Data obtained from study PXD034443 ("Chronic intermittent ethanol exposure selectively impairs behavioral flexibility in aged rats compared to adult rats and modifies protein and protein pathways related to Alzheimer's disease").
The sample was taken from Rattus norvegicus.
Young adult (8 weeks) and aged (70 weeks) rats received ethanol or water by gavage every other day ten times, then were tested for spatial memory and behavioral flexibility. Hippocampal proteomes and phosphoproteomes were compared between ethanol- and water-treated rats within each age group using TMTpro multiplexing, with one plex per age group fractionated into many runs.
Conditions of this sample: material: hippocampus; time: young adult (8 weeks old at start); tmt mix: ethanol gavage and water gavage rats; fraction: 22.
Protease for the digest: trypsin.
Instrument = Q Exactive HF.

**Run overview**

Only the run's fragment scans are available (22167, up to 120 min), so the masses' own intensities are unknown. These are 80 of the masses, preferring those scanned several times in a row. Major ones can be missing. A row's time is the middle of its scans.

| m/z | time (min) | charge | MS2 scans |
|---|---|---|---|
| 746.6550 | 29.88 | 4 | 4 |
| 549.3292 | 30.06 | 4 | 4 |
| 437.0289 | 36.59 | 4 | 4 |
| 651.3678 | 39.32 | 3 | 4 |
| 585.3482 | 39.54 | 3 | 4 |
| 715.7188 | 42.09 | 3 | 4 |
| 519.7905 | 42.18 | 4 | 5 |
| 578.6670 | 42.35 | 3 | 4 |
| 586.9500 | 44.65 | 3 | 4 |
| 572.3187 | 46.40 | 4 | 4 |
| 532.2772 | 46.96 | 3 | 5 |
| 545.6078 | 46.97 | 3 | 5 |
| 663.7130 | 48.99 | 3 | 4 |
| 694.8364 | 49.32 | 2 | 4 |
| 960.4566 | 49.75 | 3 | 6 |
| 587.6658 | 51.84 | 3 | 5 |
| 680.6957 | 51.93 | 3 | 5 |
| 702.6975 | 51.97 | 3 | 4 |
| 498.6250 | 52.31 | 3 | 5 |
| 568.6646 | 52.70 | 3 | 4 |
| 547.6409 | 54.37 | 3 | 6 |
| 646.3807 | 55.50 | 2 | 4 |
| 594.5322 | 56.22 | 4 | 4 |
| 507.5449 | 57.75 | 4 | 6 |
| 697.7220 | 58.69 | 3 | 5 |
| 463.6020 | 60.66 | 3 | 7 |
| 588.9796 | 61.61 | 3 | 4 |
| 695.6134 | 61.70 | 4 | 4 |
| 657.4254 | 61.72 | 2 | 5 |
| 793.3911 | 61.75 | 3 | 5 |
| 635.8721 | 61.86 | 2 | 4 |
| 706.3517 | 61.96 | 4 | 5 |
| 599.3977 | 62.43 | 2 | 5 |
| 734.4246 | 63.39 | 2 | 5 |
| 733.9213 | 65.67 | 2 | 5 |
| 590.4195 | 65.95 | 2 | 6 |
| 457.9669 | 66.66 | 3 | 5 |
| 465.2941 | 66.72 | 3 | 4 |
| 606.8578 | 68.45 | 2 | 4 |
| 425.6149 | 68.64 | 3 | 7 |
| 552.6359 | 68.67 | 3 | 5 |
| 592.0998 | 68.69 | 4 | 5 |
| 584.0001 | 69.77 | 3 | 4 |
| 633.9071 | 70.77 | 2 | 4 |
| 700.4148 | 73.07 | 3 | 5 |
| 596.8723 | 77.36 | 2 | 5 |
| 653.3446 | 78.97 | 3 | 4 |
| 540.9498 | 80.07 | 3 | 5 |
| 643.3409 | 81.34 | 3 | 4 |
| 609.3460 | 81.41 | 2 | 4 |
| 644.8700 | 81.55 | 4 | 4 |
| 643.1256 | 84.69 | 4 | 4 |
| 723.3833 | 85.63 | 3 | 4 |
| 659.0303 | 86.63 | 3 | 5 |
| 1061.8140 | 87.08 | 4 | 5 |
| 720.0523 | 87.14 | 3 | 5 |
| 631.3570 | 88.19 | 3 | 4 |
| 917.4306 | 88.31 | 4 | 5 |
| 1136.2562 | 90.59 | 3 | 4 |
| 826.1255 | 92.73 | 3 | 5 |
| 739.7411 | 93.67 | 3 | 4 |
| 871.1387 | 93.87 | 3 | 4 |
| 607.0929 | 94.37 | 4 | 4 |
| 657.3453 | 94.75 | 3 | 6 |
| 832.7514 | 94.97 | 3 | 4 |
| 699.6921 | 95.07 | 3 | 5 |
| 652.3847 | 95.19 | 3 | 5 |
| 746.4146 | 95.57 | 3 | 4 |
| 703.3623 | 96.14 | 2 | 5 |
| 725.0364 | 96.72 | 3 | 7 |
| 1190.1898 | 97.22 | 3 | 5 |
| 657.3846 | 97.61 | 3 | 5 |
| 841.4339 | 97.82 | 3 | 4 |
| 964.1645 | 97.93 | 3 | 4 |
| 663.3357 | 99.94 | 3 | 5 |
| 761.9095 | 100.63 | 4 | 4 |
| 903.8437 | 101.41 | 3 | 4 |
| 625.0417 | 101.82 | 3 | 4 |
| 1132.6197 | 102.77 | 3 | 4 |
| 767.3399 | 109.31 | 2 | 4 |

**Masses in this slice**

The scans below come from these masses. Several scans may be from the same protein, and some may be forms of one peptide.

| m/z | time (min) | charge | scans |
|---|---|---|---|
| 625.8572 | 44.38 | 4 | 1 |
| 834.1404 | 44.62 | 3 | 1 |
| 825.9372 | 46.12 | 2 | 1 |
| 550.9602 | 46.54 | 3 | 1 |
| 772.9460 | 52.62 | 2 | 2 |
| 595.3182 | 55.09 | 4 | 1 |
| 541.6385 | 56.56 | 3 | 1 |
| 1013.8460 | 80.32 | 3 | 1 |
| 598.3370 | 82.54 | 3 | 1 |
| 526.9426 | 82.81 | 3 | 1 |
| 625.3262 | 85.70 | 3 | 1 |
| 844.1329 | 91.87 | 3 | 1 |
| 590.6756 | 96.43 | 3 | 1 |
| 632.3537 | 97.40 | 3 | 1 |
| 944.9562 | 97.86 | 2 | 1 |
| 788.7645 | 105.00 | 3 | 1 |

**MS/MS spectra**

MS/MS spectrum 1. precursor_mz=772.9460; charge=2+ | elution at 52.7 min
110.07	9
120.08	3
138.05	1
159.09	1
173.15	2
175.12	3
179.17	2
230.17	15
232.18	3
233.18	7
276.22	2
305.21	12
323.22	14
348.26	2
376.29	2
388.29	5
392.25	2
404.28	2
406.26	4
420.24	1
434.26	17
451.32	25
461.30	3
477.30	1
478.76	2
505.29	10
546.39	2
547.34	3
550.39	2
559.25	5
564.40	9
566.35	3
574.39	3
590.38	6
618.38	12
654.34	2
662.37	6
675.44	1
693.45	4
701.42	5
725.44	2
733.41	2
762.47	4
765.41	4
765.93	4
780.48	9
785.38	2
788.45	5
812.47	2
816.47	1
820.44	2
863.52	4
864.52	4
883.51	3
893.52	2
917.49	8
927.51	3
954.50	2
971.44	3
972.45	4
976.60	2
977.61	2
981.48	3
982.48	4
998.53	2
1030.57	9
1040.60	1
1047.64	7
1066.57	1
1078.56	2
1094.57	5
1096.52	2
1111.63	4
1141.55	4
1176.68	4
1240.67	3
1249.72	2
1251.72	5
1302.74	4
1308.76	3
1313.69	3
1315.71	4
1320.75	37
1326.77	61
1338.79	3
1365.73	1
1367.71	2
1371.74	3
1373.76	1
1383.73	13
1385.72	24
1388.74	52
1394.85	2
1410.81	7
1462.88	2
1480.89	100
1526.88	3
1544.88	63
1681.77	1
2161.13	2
Peak assignments: 305.21 [tag ion] | 406.26 [a1] | 434.26 [b1] | 451.32 [y1] | 477.30 [a2] | 505.29 [b2] | 546.39 [y2-H2O] | 564.40 [y2] | 590.38 [a3] | 618.38 [b3] | 675.44 [y3-H2O] | 693.45 [y3] | 701.42 [b4-CH4SO] | 762.47 [y4-H2O] | 765.41 [b4] | 780.48 [y4] | 788.45 [b5-CH4SO] | 863.52 [y5-CH4SO] | 864.52 [y5-CH4SO M+1] | 917.49 [b6-CH4SO] | 927.51 [y5] | 976.60 [y6-CH4SO] | 977.61 [y6-CH4SO M+1] | 981.48 [b6] | 982.48 [b6 M+1] | 1030.57 [b7-CH4SO] | 1040.60 [y6] | 1047.64 [y7-CH4SO] | 1094.57 [b7] | 1111.63 [y7] | 1544.88 [p]
Candidate peptides:
#1 (tmtpro)-EALM(ox)SELK(tmtpro) [0.99]
Source protein: Macrophage colony-stimulating factor 1 receptor (Csf1r, Q00495)

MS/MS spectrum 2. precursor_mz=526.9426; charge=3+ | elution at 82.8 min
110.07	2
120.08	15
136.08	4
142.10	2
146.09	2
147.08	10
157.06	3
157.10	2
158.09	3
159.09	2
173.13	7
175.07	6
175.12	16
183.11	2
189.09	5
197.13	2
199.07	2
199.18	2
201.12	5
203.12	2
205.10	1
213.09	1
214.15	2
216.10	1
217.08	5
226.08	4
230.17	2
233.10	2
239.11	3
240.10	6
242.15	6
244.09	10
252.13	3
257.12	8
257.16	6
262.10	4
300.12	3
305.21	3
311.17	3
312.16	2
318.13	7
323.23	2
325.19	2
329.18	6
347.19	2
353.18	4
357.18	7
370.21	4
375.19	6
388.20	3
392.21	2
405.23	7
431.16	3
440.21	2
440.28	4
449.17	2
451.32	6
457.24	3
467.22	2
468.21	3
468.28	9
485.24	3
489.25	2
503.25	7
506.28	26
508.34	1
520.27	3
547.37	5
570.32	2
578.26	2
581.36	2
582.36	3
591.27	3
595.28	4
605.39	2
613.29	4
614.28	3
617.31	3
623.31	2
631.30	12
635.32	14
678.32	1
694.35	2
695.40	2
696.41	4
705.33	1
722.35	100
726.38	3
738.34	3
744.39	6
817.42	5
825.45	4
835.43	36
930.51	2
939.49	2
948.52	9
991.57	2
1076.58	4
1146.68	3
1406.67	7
Peak assignments: 147.08 [a2] | 157.06 [b2-H2O] | 158.09 [y1-NH3] | 173.13 [int SL-CO] | 175.07 [b2] | 175.12 [y1] | 183.11 [int SL-H2O] | 189.09 [int SE-CO] | 199.07 [int SE-H2O] | 201.12 [int SL] | 205.10 [int TM-CO] | 214.15 [int LQ-CO] | 217.08 [int SE] | 233.10 [int TM] | 242.15 [int LQ] | 244.09 [b3-H2O] | 257.12 [int QQ] | 257.16 [y2-NH3] | 262.10 [b3] | 300.12 [int SET-H2O] | 311.17 [int SLQ-H2O] | 318.13 [int SET] | 329.18 [int SLQ] | 347.19 [a4] | 357.18 [b4-H2O] | 370.21 [int LQQ] | 375.19 [b4] | 388.20 [y3-NH3] | 405.23 [y3] | 449.17 [int SETM] | 457.24 [int SLQQ] | 485.24 [b5-H2O] | 489.25 [y4-NH3] | 503.25 [b5] | 506.28 [y4] | 613.29 [b6-H2O] | 614.28 [b6-NH3] | 617.31 [y5-H2O] | 631.30 [b6] | 635.32 [y5] | 705.33 [y6-NH3] | 722.35 [y6] | 726.38 [b7-H2O] | 744.39 [b7] | 817.42 [y7-H2O] | 835.43 [y7] | 930.51 [y8-H2O] | 948.52 [y8] | 1076.58 [y9]
Candidate peptides:
#1 SSSLQQLISETMVR [0.99]
Source protein: Ryanodine receptor 2 (Ryr2, B0LPN4)

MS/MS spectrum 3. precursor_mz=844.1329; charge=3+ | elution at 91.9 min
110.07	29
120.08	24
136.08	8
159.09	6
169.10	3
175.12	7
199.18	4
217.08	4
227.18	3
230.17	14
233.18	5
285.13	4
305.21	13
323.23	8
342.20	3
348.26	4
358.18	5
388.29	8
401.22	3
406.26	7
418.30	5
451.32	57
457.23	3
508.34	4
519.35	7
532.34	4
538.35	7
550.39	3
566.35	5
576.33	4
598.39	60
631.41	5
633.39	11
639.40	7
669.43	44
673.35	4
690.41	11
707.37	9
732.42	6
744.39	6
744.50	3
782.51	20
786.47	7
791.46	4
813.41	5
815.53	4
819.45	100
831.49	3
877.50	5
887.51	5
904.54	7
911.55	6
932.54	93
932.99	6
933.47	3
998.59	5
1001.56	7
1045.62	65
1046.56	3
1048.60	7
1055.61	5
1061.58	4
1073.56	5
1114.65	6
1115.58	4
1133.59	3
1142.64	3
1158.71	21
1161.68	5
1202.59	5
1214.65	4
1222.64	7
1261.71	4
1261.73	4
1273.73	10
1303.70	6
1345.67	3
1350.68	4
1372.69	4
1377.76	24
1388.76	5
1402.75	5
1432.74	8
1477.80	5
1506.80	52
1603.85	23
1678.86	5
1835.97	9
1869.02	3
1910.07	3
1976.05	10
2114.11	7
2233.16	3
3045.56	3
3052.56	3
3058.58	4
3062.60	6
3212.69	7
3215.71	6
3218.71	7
Peak assignments: 120.08 [Imm-F] | 199.18 [int IL-CO] | 217.08 [int SE] | 227.18 [int IL] | 305.21 [tag ion] | 342.20 [int LLD] | 406.26 [b1] | 451.32 [y1] | 457.23 [int LLDD] | 519.35 [b2] | 598.39 [y2] | 633.39 [b3] | 669.43 [y3] | 690.41 [b4] | 782.51 [y4] | 791.46 [a5] | 819.45 [b5] | 904.54 [a6] | 911.55 [y5] | 932.54 [b6] | 998.59 [y6] | 1045.62 [b7] | 1055.61 [y7] | 1142.64 [y8] | 1158.71 [b8] | 1273.73 [b9] | 1372.69 [y10] | 1388.76 [b10]
Candidate peptides:
#1 (tmtpro)-TLNGEILLDDSGSELAFK(tmtpro) [0.99]
Source protein: Ryanodine receptor 2 (Ryr2, B0LPN4)

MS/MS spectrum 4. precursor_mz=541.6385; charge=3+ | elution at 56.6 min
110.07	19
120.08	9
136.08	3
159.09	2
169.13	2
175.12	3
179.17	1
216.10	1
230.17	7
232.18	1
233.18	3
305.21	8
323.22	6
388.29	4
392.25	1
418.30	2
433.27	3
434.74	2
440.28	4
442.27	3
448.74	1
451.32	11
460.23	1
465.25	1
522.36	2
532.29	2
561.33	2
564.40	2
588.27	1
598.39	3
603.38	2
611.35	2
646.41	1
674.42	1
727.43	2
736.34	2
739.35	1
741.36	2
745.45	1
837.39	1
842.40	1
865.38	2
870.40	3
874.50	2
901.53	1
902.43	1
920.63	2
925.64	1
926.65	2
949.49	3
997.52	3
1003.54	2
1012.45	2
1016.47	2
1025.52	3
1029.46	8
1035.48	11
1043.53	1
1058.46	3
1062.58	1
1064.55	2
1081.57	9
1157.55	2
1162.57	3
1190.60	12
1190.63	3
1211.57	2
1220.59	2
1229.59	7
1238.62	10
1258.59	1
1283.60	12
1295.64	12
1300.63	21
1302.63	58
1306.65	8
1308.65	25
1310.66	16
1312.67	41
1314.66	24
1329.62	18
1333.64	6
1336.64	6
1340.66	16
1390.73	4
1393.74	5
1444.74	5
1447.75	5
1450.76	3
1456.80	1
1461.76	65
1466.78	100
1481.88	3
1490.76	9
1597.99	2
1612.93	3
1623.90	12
Peak assignments: 120.08 [Imm-F] | 305.21 [tag ion] | 433.27 [b1] | 451.32 [y1] | 561.33 [b2] | 598.39 [y2] | 674.42 [b3] | 745.45 [b4] | 874.50 [b5] | 949.49 [y5] | 997.52 [a6] | 1025.52 [b6] | 1062.58 [y6] | 1190.63 [y7]
Candidate peptides:
#1 (tmtpro)-QQIAEEFK(tmtpro), carrying a sodium ion in place of a proton (+21.982 Da) at an undetermined site [0.40]
Source protein: Annexin A5 (Anxa5, P14668), if the peptide is right

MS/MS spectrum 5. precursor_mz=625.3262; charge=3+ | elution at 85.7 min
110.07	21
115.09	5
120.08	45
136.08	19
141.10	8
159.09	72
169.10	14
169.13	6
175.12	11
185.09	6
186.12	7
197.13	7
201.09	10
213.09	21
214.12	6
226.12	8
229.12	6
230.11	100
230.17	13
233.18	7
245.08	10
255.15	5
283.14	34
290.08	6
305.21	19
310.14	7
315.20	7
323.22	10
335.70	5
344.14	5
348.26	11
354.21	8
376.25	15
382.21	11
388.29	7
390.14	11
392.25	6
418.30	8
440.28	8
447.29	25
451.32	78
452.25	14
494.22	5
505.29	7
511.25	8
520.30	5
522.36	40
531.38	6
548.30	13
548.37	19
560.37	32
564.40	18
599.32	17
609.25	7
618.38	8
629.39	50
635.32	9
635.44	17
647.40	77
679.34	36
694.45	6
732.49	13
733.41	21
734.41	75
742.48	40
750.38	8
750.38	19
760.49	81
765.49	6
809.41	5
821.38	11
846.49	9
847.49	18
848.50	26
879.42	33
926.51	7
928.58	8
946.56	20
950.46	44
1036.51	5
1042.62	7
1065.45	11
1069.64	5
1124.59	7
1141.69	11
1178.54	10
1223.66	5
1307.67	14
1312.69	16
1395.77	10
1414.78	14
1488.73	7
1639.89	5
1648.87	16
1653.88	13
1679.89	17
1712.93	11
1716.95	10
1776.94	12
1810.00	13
Peak assignments: 213.09 [y2-NH3] | 230.11 [y2] | 283.14 [int PAN] | 305.21 [tag ion] | 344.14 [int VED] | 348.26 [a1] | 376.25 [b1] | 382.21 [int PANV] | 390.14 [y3] | 447.29 [b2] | 511.25 [int PANVE] | 560.37 [b3] | 629.39 [b4-H2O] | 647.40 [b4] | 732.49 [a5] | 742.48 [b5-H2O] | 760.49 [b5] | 928.58 [b7] | 1042.62 [b8] | 1141.69 [b9]
Candidate peptides:
#1 (tmtpro)-AALSLPANVEDVC(cam)PN [0.99]
Source protein: Ryanodine receptor 2 (Ryr2, B0LPN4)

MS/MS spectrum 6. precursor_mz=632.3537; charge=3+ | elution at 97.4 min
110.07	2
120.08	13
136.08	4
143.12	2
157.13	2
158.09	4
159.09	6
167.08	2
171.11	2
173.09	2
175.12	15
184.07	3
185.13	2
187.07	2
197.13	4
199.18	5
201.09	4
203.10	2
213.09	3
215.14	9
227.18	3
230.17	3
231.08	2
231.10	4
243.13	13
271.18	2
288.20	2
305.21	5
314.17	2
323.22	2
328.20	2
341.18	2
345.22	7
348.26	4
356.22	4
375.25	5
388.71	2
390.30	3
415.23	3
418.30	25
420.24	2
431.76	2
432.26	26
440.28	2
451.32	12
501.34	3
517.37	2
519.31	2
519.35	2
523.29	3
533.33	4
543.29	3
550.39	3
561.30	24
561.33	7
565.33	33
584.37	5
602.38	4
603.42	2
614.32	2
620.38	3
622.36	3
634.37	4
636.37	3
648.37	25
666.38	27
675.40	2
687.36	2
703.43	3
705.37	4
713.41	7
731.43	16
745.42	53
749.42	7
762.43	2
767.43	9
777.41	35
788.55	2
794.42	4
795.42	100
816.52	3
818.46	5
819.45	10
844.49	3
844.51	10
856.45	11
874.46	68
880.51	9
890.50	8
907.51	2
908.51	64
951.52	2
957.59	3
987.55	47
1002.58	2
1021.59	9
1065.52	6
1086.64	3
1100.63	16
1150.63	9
Peak assignments: 143.12 [int GI-CO] | 157.13 [int LA-CO] | 158.09 [y1-NH3] | 171.11 [int GI] | 173.09 [int AE-CO] | 175.12 [y1] | 185.13 [int LA] | 199.18 [int II-CO] | 201.09 [int AE] | 203.10 [int TE-CO] | 213.09 [int TE-H2O] | 215.14 [int EI-CO] | 227.18 [int II] | 231.10 [int TE] | 243.13 [int EI] | 271.18 [y2-NH3] | 288.20 [y2] | 305.21 [tag ion] | 314.17 [int ELA] | 328.20 [y3-NH3] | 345.22 [y3] | 356.22 [int EII] | 390.30 [a1] | 415.23 [y4-NH3] | 418.30 [b1] | 432.26 [y4] | 501.34 [b2-CH4SO] | 543.29 [y5-H2O] | 561.30 [y5] | 565.33 [b2] | 602.38 [b3-CH4SO] | 614.32 [y6-H2O] | 648.37 [b3-H2O] | 666.38 [b3] | 731.43 [b4-CH4SO] | 745.42 [y7] | 767.43 [a4] | 777.41 [b4-H2O] | 795.42 [b4] | 844.51 [b5-CH4SO] | 856.45 [y8-H2O] | 874.46 [y8] | 880.51 [a5] | 890.50 [b5-H2O] | 908.51 [b5] | 957.59 [b6-CH4SO] | 987.55 [y9] | 1021.59 [b6] | 1086.64 [b7-CH4SO] | 1100.63 [y10] | 1150.63 [b7]
Candidate peptides:
#1 (tmtpro)-LM(ox)TEIIELAESGIR [0.99]
Source protein: Ryanodine receptor 2 (Ryr2, B0LPN4)

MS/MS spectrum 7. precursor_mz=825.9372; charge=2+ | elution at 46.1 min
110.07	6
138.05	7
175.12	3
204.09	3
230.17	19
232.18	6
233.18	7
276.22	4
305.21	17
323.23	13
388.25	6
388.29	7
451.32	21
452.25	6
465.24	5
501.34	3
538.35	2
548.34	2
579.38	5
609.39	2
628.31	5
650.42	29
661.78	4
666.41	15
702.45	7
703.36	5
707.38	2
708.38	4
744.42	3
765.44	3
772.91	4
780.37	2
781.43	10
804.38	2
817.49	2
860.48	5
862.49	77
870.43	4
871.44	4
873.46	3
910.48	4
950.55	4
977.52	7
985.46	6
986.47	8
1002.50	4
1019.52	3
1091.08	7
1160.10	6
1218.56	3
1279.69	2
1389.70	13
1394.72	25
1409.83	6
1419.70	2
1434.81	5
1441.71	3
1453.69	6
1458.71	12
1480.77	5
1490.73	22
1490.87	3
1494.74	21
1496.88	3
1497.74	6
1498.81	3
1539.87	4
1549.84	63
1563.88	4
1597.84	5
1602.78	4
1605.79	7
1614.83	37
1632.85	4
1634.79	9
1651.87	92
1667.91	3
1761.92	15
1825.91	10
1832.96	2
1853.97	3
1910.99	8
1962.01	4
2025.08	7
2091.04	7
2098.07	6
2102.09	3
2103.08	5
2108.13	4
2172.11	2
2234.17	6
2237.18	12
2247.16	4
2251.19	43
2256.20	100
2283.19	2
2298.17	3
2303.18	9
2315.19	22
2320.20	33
Peak assignments: 305.21 [tag ion] | 451.32 [y1] | 465.24 [b1] | 538.35 [y2] | 609.39 [y3] | 628.31 [b2] | 666.41 [y4] | 870.43 [b4] | 871.44 [b4 M+1] | 910.48 [y6] | 985.46 [b5]
Candidate peptides:
#1 (tmtpro)-C(cam)YLEDGASK(tmtpro) [0.90]
Source protein: Neuronal growth regulator 1 (Negr1, Q9Z0J8)
Likely also present: (tmtpro)-M(ox)LGGEEEK(tmtpro)DPDAQK(tmtpro) [z=3] - 579.38 [y2] | 650.42 [y3] | 765.44 [y4] | 862.49 [y5] | 977.52 [y6] | 1409.83 [y7] | 1498.81 [b8] | 1667.91 [y9] | 1825.91 [b11] | 1853.97 [y11] | 1910.99 [y12]

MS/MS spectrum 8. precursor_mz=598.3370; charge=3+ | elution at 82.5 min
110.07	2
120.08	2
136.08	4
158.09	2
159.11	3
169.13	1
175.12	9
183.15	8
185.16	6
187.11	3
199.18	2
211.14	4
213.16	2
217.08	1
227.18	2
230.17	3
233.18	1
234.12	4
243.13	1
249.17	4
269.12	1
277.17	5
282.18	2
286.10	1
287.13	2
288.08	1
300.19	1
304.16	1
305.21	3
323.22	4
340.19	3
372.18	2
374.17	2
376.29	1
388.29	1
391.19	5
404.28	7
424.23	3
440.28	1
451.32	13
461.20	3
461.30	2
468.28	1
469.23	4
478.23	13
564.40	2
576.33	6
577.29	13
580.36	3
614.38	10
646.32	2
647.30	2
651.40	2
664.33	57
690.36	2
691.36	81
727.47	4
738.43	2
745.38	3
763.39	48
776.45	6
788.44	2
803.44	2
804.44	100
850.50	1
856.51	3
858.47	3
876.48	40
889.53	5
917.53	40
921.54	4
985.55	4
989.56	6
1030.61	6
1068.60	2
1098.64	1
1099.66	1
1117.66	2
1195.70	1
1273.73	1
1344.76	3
Peak assignments: 158.09 [y1-NH3] | 159.11 [int VS-CO] | 175.12 [y1] | 185.16 [int LV-CO] | 187.11 [int VS] | 199.18 [int LI-CO] | 213.16 [int LV] | 217.08 [int SE] | 227.18 [int LI] | 282.18 [int LVS-H2O] | 287.13 [y2-NH3] | 288.08 [int GDD] | 300.19 [int LVS] | 304.16 [y2] | 305.21 [tag ion] | 374.17 [y3-NH3] | 376.29 [a1] | 391.19 [y3] | 404.28 [b1] | 461.20 [y4-NH3] | 461.30 [b2] | 478.23 [y4] | 576.33 [b3] | 577.29 [y5] | 646.32 [y6-H2O] | 647.30 [y6-NH3] | 664.33 [y6] | 691.36 [b4] | 745.38 [y7-H2O] | 763.39 [y7] | 776.45 [a5] | 804.44 [b5] | 858.47 [y8-H2O] | 876.48 [y8] | 889.53 [a6] | 917.53 [b6] | 989.56 [y9] | 1030.61 [b7]
Candidate peptides:
#1 (tmtpro)-VGDDLILVSVSSER [0.99]
Source protein: Ryanodine receptor 2 (Ryr2, B0LPN4) (or a close relative)

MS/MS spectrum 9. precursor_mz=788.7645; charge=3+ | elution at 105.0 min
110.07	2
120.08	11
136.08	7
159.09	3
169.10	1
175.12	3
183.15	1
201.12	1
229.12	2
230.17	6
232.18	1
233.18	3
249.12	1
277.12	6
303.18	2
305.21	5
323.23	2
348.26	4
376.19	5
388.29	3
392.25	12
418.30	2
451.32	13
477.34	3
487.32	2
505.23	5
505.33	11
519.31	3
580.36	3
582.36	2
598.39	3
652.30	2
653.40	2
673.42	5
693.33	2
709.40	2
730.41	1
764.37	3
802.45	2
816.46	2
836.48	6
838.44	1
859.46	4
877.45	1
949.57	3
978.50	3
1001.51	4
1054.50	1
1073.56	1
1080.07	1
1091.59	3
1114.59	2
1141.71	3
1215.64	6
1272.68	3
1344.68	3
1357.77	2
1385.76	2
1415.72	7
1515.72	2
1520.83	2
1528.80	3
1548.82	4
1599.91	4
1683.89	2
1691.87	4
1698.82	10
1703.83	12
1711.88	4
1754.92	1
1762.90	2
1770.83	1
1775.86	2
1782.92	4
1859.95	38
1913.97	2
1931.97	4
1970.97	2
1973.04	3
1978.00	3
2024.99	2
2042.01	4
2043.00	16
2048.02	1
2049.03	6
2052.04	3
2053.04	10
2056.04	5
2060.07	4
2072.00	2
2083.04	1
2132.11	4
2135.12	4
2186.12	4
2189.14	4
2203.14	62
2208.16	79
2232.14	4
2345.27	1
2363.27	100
Peak assignments: 136.08 [Imm-Y] | 305.21 [tag ion] | 392.25 [b1] | 451.32 [y1] | 477.34 [a2] | 487.32 [b2-H2O] | 505.33 [b2] | 582.36 [y2] | 653.40 [y3] | 673.42 [b4] | 816.46 [y4] | 836.48 [b5] | 949.57 [b6] | 978.50 [y14-NH3++] | 1272.68 [b9] | 1344.68 [y8] | 1357.77 [a10] | 1385.76 [b10] | 1415.72 [y9] | 1520.83 [a11] | 1528.80 [y10] | 1548.82 [b11] | 1683.89 [a12] | 1691.87 [y11] | 1711.88 [b12] | 1754.92 [a13] | 1762.90 [y12] | 1782.92 [b13] | 1859.95 [y13] | 1913.97 [b14] | 1973.04 [y14]
Candidate peptides:
#1 (tmtpro)-SIPAYLAETLYYAMK(tmtpro) + a sodium ion in place of a proton (+21.982 Da) (site open) [0.90]
Source protein: Annexin A5 (Anxa5, P14668)

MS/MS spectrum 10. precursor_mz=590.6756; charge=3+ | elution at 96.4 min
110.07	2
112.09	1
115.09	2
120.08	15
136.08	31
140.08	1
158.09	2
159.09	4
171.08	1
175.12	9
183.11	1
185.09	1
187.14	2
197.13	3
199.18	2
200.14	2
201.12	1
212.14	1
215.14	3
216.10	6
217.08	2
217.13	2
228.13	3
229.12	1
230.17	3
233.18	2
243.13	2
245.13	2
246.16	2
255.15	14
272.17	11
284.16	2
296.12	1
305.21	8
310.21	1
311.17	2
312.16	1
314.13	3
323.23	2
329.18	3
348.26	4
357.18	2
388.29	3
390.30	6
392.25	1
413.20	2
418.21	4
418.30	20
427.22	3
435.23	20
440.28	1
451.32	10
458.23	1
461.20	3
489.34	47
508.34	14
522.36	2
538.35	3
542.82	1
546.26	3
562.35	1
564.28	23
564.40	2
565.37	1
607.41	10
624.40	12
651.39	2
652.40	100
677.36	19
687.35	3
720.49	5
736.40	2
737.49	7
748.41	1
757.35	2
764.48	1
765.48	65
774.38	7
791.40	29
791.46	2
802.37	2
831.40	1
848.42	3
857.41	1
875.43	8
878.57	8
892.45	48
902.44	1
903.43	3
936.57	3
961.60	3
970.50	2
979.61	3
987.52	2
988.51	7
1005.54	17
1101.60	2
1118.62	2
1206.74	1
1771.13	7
Peak assignments: 112.09 [Imm-R-NH3] | 136.08 [Imm-Y] | 158.09 [y1-NH3] | 175.12 [y1] | 187.14 [int LT-CO] | 197.13 [int LT-H2O] | 200.14 [int NL-CO] | 215.14 [int LT] | 216.10 [int TN] | 228.13 [int NL] | 243.13 [int LE] | 255.15 [y2-NH3] | 272.17 [y2] | 305.21 [tag ion] | 311.17 [int LTN-H2O] | 329.18 [int LTN] | 357.18 [int NLE] | 390.30 [a1] | 418.21 [y3-NH3] | 418.30 [b1] | 435.23 [y3] | 458.23 [int TNLE] | 489.34 [b2] | 546.26 [y4-H2O] | 564.28 [y4] | 624.40 [a3] | 652.40 [b3] | 677.36 [y5] | 737.49 [a4] | 765.48 [b4] | 774.38 [y6-NH3] | 791.40 [y6] | 875.43 [y7-NH3] | 878.57 [b5] | 892.45 [y7] | 961.60 [b6-H2O] | 979.61 [b6] | 987.52 [y8-H2O] | 988.51 [y8-NH3] | 1005.54 [y8] | 1101.60 [y9-NH3] | 1118.62 [y9] | 1206.74 [b8]
Candidate peptides:
#1 (tmtpro)-IAYLLTNLEYPR [0.99]
Source protein: Anoctamin (Ano3, F1M0A0)

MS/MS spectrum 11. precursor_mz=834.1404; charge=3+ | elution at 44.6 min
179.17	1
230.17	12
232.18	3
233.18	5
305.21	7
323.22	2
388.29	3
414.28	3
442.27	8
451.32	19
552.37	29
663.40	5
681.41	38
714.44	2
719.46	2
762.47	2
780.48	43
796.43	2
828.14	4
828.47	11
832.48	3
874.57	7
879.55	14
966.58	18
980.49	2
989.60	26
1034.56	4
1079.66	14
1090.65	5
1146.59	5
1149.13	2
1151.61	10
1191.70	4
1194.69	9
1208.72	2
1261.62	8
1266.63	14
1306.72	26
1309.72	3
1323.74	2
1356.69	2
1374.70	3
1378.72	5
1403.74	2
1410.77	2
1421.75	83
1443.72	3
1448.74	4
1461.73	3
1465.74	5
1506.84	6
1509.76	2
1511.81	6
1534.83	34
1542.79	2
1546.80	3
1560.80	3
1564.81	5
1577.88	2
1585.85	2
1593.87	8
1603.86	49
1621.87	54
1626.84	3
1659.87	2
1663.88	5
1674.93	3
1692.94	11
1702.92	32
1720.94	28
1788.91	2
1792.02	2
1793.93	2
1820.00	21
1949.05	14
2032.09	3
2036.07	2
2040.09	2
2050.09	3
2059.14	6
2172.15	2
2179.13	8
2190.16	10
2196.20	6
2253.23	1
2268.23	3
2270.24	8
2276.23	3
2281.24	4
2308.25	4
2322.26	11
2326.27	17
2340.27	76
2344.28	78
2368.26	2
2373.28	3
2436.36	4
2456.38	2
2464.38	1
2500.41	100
Peak assignments: 305.21 [tag ion] | 414.28 [a1] | 442.27 [b1] | 451.32 [y1] | 552.37 [y2] | 663.40 [y3-H2O] | 681.41 [y3] | 762.47 [y4-H2O] | 780.48 [y4] | 828.14 [p-H2O+++] | 828.47 [p-NH3+++] | 874.57 [b2] | 879.55 [y5] | 966.58 [y6] | 989.60 [b3] | 1079.66 [y7] | 1090.65 [b4] | 1191.70 [b5] | 1194.69 [y8] | 1306.72 [b6] | 1309.72 [y9] | 1403.74 [b7-H2O] | 1410.77 [y10] | 1421.75 [b7] | 1506.84 [a8] | 1511.81 [y11] | 1534.83 [b8] | 1593.87 [a9] | 1603.86 [b9-H2O] | 1621.87 [b9] | 1626.84 [y12] | 1692.94 [a10] | 1702.92 [b10-H2O] | 1720.94 [b10] | 1792.02 [a11] | 1820.00 [b11] | 1949.05 [b12] | 2032.09 [b13-H2O] | 2050.09 [b13] | 2059.14 [y13] | 2500.41 [p]
Candidate peptides:
#1 (tmtpro)-HK(tmtpro)DTTDDLSVVETK(tmtpro) [0.99]
Source protein: Gap junction protein (Gjc3, F1LPT0)

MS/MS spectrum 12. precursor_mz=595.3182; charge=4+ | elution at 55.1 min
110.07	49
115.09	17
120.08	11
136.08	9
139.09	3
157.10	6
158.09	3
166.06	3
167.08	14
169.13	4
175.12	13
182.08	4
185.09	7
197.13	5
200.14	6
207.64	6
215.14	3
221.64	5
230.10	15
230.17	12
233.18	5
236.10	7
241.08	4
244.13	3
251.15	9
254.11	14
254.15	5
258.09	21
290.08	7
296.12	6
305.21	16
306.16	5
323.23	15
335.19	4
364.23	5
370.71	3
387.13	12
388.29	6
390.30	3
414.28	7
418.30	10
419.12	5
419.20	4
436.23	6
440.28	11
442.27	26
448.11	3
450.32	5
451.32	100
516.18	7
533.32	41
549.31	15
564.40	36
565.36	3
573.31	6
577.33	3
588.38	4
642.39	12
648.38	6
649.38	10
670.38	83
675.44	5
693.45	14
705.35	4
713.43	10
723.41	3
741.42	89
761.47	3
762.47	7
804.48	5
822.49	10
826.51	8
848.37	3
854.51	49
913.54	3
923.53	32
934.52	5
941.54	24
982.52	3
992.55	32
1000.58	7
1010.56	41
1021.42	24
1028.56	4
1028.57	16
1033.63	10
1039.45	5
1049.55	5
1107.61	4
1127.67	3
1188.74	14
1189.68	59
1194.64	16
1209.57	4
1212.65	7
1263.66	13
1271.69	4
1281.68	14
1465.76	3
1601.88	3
Peak assignments: 110.07 [Imm-H] | 157.10 [int SP-CO] | 167.08 [int SP-H2O] | 185.09 [int SP] | 230.10 [int PC(cam)-CO] | 258.09 [int PC(cam)] | 290.08 [int C(cam)E] | 305.21 [tag ion] | 387.13 [int PC(cam)E] | 390.30 [a1] | 418.30 [b1] | 419.12 [int C(cam)EE] | 451.32 [y1] | 516.18 [int PC(cam)EE] | 533.32 [b2] | 564.40 [y2] | 642.39 [a3] | 670.38 [b3] | 675.44 [y3-H2O] | 693.45 [y3] | 713.43 [a4] | 723.41 [b4-H2O] | 741.42 [b4] | 804.48 [y4-H2O] | 822.49 [y4] | 826.51 [a5] | 854.51 [b5] | 913.54 [a6] | 923.53 [b6-H2O] | 941.54 [b6] | 982.52 [y5] | 1000.58 [a7] | 1010.56 [b7-H2O] | 1028.57 [b7] | 1107.61 [b8-H2O] | 1194.64 [b9-H2O] | 1212.65 [b9] | 1281.68 [b10-H2O]
Candidate peptides:
#1 (tmtpro)-LDHALSSPSSPC(cam)EEIK(tmtpro) [0.99]
Source protein: Phytanoyl-CoA hydroxylase-interacting protein-like (Phyhipl, Q6AYN4)

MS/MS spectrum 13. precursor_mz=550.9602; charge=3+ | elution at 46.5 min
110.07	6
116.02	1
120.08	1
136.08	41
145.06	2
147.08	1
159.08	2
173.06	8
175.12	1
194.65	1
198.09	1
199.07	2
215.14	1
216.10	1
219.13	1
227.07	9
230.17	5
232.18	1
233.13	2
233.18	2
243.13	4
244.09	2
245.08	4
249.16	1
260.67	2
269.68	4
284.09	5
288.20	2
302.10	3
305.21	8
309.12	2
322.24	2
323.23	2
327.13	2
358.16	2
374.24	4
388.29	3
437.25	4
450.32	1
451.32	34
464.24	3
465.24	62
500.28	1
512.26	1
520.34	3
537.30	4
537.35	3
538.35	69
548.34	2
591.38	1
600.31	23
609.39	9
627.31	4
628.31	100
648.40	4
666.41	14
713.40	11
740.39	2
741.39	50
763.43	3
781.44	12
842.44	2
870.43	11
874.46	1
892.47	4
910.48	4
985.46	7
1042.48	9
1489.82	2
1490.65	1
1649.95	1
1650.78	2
Same neutral mass as scan 7, at another charge and at about the same time. Shared peaks include that scan's b2, b4, b5, y1, y2, y3, y4 and y6.
Peak assignments: 136.08 [Imm-Y] | 145.06 [int DG-CO] | 159.08 [int AS] | 173.06 [int DG] | 198.09 [int GAS-H2O] | 215.14 [int LE-CO] | 216.10 [int GAS] | 227.07 [int ED-H2O] | 243.13 [int LE] | 244.09 [int DGA] | 245.08 [int ED] | 260.67 [y2-H2O++] | 269.68 [y2++] | 284.09 [int EDG-H2O] | 302.10 [int EDG] | 305.21 [tag ion] | 358.16 [int LED] | 437.25 [a1] | 451.32 [y1] | 465.24 [b1] | 520.34 [y2-H2O] | 538.35 [y2] | 591.38 [y3-H2O] | 600.31 [a2] | 609.39 [y3] | 628.31 [b2] | 648.40 [y4-H2O] | 666.41 [y4] | 713.40 [a3] | 741.39 [b3] | 763.43 [y5-H2O] | 781.44 [y5] | 842.44 [a4] | 870.43 [b4] | 892.47 [y6-H2O] | 910.48 [y6] | 985.46 [b5] | 1042.48 [b6]
Candidate peptides:
#1 (tmtpro)-C(cam)YLEDGASK(tmtpro) [0.99]
Source protein: Neuronal growth regulator 1 (Negr1, Q9Z0J8)

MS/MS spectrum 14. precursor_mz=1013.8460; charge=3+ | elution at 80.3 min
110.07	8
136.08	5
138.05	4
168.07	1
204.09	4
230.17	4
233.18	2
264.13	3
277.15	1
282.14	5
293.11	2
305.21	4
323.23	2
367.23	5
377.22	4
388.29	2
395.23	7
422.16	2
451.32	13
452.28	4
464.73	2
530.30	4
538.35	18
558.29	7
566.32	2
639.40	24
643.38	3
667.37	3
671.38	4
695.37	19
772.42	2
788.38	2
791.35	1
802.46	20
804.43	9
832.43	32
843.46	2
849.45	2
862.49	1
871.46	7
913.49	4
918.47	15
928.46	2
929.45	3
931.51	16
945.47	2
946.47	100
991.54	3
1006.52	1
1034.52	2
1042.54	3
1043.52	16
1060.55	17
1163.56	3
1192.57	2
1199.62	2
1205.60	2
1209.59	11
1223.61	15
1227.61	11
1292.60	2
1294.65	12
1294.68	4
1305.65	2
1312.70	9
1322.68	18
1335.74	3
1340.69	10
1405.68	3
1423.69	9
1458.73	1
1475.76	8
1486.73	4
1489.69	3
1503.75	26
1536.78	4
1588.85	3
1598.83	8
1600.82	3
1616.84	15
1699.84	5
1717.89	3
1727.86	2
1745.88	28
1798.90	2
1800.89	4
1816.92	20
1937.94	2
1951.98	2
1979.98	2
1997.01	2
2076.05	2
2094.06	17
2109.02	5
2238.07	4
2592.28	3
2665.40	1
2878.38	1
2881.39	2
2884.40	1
Peak assignments: 110.07 [Imm-H] | 136.08 [Imm-Y] | 264.13 [int PPS-H2O] | 277.15 [int IY] | 282.14 [int PPS] | 293.11 [int YE] | 305.21 [tag ion] | 395.23 [int PPSI] | 422.16 [int YEE] | 451.32 [y1] | 452.28 [b1] | 464.73 [b6-H2O++] | 538.35 [y2] | 558.29 [int PPSIY] | 566.32 [b3] | 639.40 [y3] | 667.37 [a4] | 671.38 [int PPSIYL] | 695.37 [b4] | 802.46 [y4] | 804.43 [a5] | 832.43 [b5] | 913.49 [y5-H2O] | 918.47 [a6] | 928.46 [b6-H2O] | 929.45 [b6-NH3] | 931.51 [y5] | 946.47 [b6] | 1042.54 [y6-H2O] | 1043.52 [b7] | 1060.55 [y6] | 1199.62 [a9] | 1205.60 [y7-H2O] | 1209.59 [b9-H2O] | 1223.61 [y7] | 1227.61 [b9] | 1294.65 [y8] | 1312.70 [a10] | 1322.68 [b10-H2O] | 1340.69 [b10] | 1405.68 [y9-H2O] | 1423.69 [y9] | 1475.76 [a11] | 1486.73 [b11-NH3] | 1503.75 [b11] | 1536.78 [y10] | 1588.85 [a12] | 1598.83 [b12-H2O] | 1616.84 [b12] | 1699.84 [y11] | 1717.89 [a13] | 1727.86 [b13-H2O] | 1745.88 [b13] | 1798.90 [b14-H2O] | 1816.92 [b14] | 1951.98 [a15] | 1979.98 [b15] | 1997.01 [y14] | 2076.05 [y15-H2O] | 2094.06 [y15] | 2109.02 [b16] | 2238.07 [b17]
Candidate peptides:
#1 (tmtpro)-FGGEHNPPSIYLEAYEEYTSK(tmtpro) [0.99]
Source protein: non-specific serine/threonine protein kinase (Braf, A0ABK0LDY4)

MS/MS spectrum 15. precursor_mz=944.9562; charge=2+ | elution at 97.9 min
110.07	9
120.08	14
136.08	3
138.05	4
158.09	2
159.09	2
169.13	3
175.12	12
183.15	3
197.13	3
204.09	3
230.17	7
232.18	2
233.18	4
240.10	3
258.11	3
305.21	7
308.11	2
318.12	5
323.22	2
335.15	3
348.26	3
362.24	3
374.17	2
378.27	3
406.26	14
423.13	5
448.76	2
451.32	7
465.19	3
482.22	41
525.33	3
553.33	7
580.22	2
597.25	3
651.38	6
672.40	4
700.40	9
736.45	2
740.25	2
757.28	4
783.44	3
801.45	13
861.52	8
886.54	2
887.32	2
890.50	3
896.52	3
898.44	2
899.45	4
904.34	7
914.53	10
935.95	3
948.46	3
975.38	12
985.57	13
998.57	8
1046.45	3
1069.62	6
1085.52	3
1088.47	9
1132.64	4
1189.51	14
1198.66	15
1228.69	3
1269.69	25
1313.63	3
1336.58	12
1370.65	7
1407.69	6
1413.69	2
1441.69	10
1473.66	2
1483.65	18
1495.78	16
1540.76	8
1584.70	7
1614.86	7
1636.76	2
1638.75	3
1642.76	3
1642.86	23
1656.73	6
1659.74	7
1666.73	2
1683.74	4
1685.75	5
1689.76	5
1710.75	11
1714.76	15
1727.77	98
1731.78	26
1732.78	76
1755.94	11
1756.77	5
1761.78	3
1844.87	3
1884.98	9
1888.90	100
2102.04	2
Peak assignments: 120.08 [Imm-F] | 158.09 [y1-NH3] | 175.12 [y1] | 305.21 [tag ion] | 318.12 [y2-NH3] | 335.15 [y2] | 378.27 [a1] | 406.26 [b1] | 423.13 [int FC(cam)D] | 465.19 [y3-NH3] | 482.22 [y3] | 525.33 [a2] | 553.33 [b2] | 580.22 [y4-NH3] | 597.25 [y4] | 672.40 [a3] | 700.40 [b3] | 740.25 [y5-NH3] | 757.28 [y5] | 783.44 [b4-H2O] | 801.45 [b4] | 886.54 [a5] | 887.32 [y6-NH3] | 896.52 [b5-H2O] | 904.34 [y6] | 914.53 [b5] | 935.95 [p-H2O++] | 975.38 [y7] | 985.57 [b6] | 1088.47 [y8] | 1132.64 [b7] | 1189.51 [y9] | 1336.58 [y10] | 1407.69 [b9] | 1483.65 [y11] | 1888.90 [p]
Candidate peptides:
#1 (tmtpro)-TFFTLAFC(cam)DFC(cam)R [0.99]
Source protein: non-specific serine/threonine protein kinase (Braf, A0ABK0LDY4)

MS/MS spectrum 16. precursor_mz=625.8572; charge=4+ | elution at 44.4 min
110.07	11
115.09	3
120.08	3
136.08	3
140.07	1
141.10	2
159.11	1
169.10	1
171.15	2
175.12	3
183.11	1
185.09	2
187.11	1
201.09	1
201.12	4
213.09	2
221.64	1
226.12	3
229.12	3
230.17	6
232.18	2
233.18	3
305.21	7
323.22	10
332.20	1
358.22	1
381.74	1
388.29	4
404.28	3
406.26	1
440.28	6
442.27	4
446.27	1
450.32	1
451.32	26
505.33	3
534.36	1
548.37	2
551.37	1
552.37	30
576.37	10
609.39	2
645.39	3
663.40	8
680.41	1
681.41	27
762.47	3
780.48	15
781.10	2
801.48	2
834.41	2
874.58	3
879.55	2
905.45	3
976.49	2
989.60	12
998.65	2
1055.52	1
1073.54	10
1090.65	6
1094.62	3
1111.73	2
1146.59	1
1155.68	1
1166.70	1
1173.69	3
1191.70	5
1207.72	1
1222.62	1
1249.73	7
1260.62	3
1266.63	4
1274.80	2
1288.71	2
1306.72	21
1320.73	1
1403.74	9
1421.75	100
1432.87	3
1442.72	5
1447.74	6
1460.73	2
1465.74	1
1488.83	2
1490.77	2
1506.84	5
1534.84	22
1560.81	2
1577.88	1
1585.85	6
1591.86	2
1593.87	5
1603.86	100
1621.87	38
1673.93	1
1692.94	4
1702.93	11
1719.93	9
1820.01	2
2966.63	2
Same neutral mass as scan 11, at another charge and at about the same time. Recurring here: scan 11's b8, b9, b11, y1, y2, y3, y4 and y5.
Peak assignments: 110.07 [Imm-H] | 159.11 [int SV-CO] | 169.10 [int SV-H2O] | 183.11 [int LS-H2O] | 187.11 [int SV] | 201.12 [int LS] | 221.64 [b1++] | 229.12 [int DL] | 305.21 [tag ion] | 332.20 [y3-H2O++] | 381.74 [y4-H2O++] | 442.27 [b1] | 451.32 [y1] | 534.36 [y2-H2O] | 552.37 [y2] | 663.40 [y3-H2O] | 681.41 [y3] | 762.47 [y4-H2O] | 780.48 [y4] | 874.58 [b2] | 879.55 [y5] | 989.60 [b3] | 1090.65 [b4] | 1173.69 [b5-H2O] | 1191.70 [b5] | 1288.71 [b6-H2O] | 1306.72 [b6] | 1403.74 [b7-H2O] | 1421.75 [b7] | 1506.84 [a8] | 1534.84 [b8] | 1593.87 [a9] | 1603.86 [b9-H2O] | 1621.87 [b9] | 1702.93 [b10-H2O] | 1820.01 [b11]
Candidate peptides:
#1 (tmtpro)-HK(tmtpro)DTTDDLSVVETK(tmtpro) [0.99]
Source protein: Gap junction protein (Gjc3, F1LPT0)

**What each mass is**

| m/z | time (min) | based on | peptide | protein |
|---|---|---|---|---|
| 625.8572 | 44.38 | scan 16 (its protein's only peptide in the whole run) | (tmtpro)-HK(tmtpro)DTTDDLSVVETK(tmtpro) | Gjc3 (rests on one peptide) |
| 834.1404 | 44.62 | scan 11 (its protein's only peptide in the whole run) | (tmtpro)-HK(tmtpro)DTTDDLSVVETK(tmtpro) | Gjc3 (rests on one peptide) |
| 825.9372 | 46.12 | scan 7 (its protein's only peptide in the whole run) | (tmtpro)-C(cam)YLEDGASK(tmtpro) | Negr1 (rests on one peptide) |
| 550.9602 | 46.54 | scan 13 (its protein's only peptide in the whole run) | (tmtpro)-C(cam)YLEDGASK(tmtpro) | Negr1 (rests on one peptide) |
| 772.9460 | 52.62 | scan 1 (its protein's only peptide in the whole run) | (tmtpro)-EALM(ox)SELK(tmtpro) | Csf1r (rests on one peptide) |
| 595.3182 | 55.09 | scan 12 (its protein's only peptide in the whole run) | (tmtpro)-LDHALSSPSSPC(cam)EEIK(tmtpro) | Phyhipl (rests on one peptide) |
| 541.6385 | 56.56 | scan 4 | (tmtpro)-QQIAEEFK(tmtpro) with a sodium ion in place of a proton (+21.982 Da) (unlocalised) (only a guess) | Anxa5, if the peptide is right |
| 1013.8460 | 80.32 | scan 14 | (tmtpro)-FGGEHNPPSIYLEAYEEYTSK(tmtpro) | Braf |
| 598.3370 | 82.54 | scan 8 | (tmtpro)-VGDDLILVSVSSER | Ryr2 (or a close relative) |
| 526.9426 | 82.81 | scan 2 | SSSLQQLISETMVR | Ryr2 |
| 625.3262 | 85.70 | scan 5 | (tmtpro)-AALSLPANVEDVC(cam)PN | Ryr2 |
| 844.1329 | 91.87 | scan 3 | (tmtpro)-TLNGEILLDDSGSELAFK(tmtpro) | Ryr2 |
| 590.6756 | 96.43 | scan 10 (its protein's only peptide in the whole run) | (tmtpro)-IAYLLTNLEYPR | Ano3 (rests on one peptide) |
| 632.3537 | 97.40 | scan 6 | (tmtpro)-LM(ox)TEIIELAESGIR | Ryr2 |
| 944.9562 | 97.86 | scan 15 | (tmtpro)-TFFTLAFC(cam)DFC(cam)R | Braf |
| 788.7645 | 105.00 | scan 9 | (tmtpro)-SIPAYLAETLYYAMK(tmtpro), carrying a sodium ion in place of a proton (+21.982 Da) at an undetermined site | Anxa5 |

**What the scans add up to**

- Scans 2, 3, 5, 6 and 8: 5 peptides of Ryanodine receptor 2 (Ryr2, B0LPN4). These scans cover residues 170-183, 1169-1186, 2047-2060, 3185-3199 and 3206-3219 of its 4955 residues. 1 of the peptides could also come from a close relative.
- Scans 14 and 15: 2 peptides of non-specific serine/threonine protein kinase (Braf, A0ABK0LDY4). These scans cover residues 84-104 and 257-268 of its 837 residues.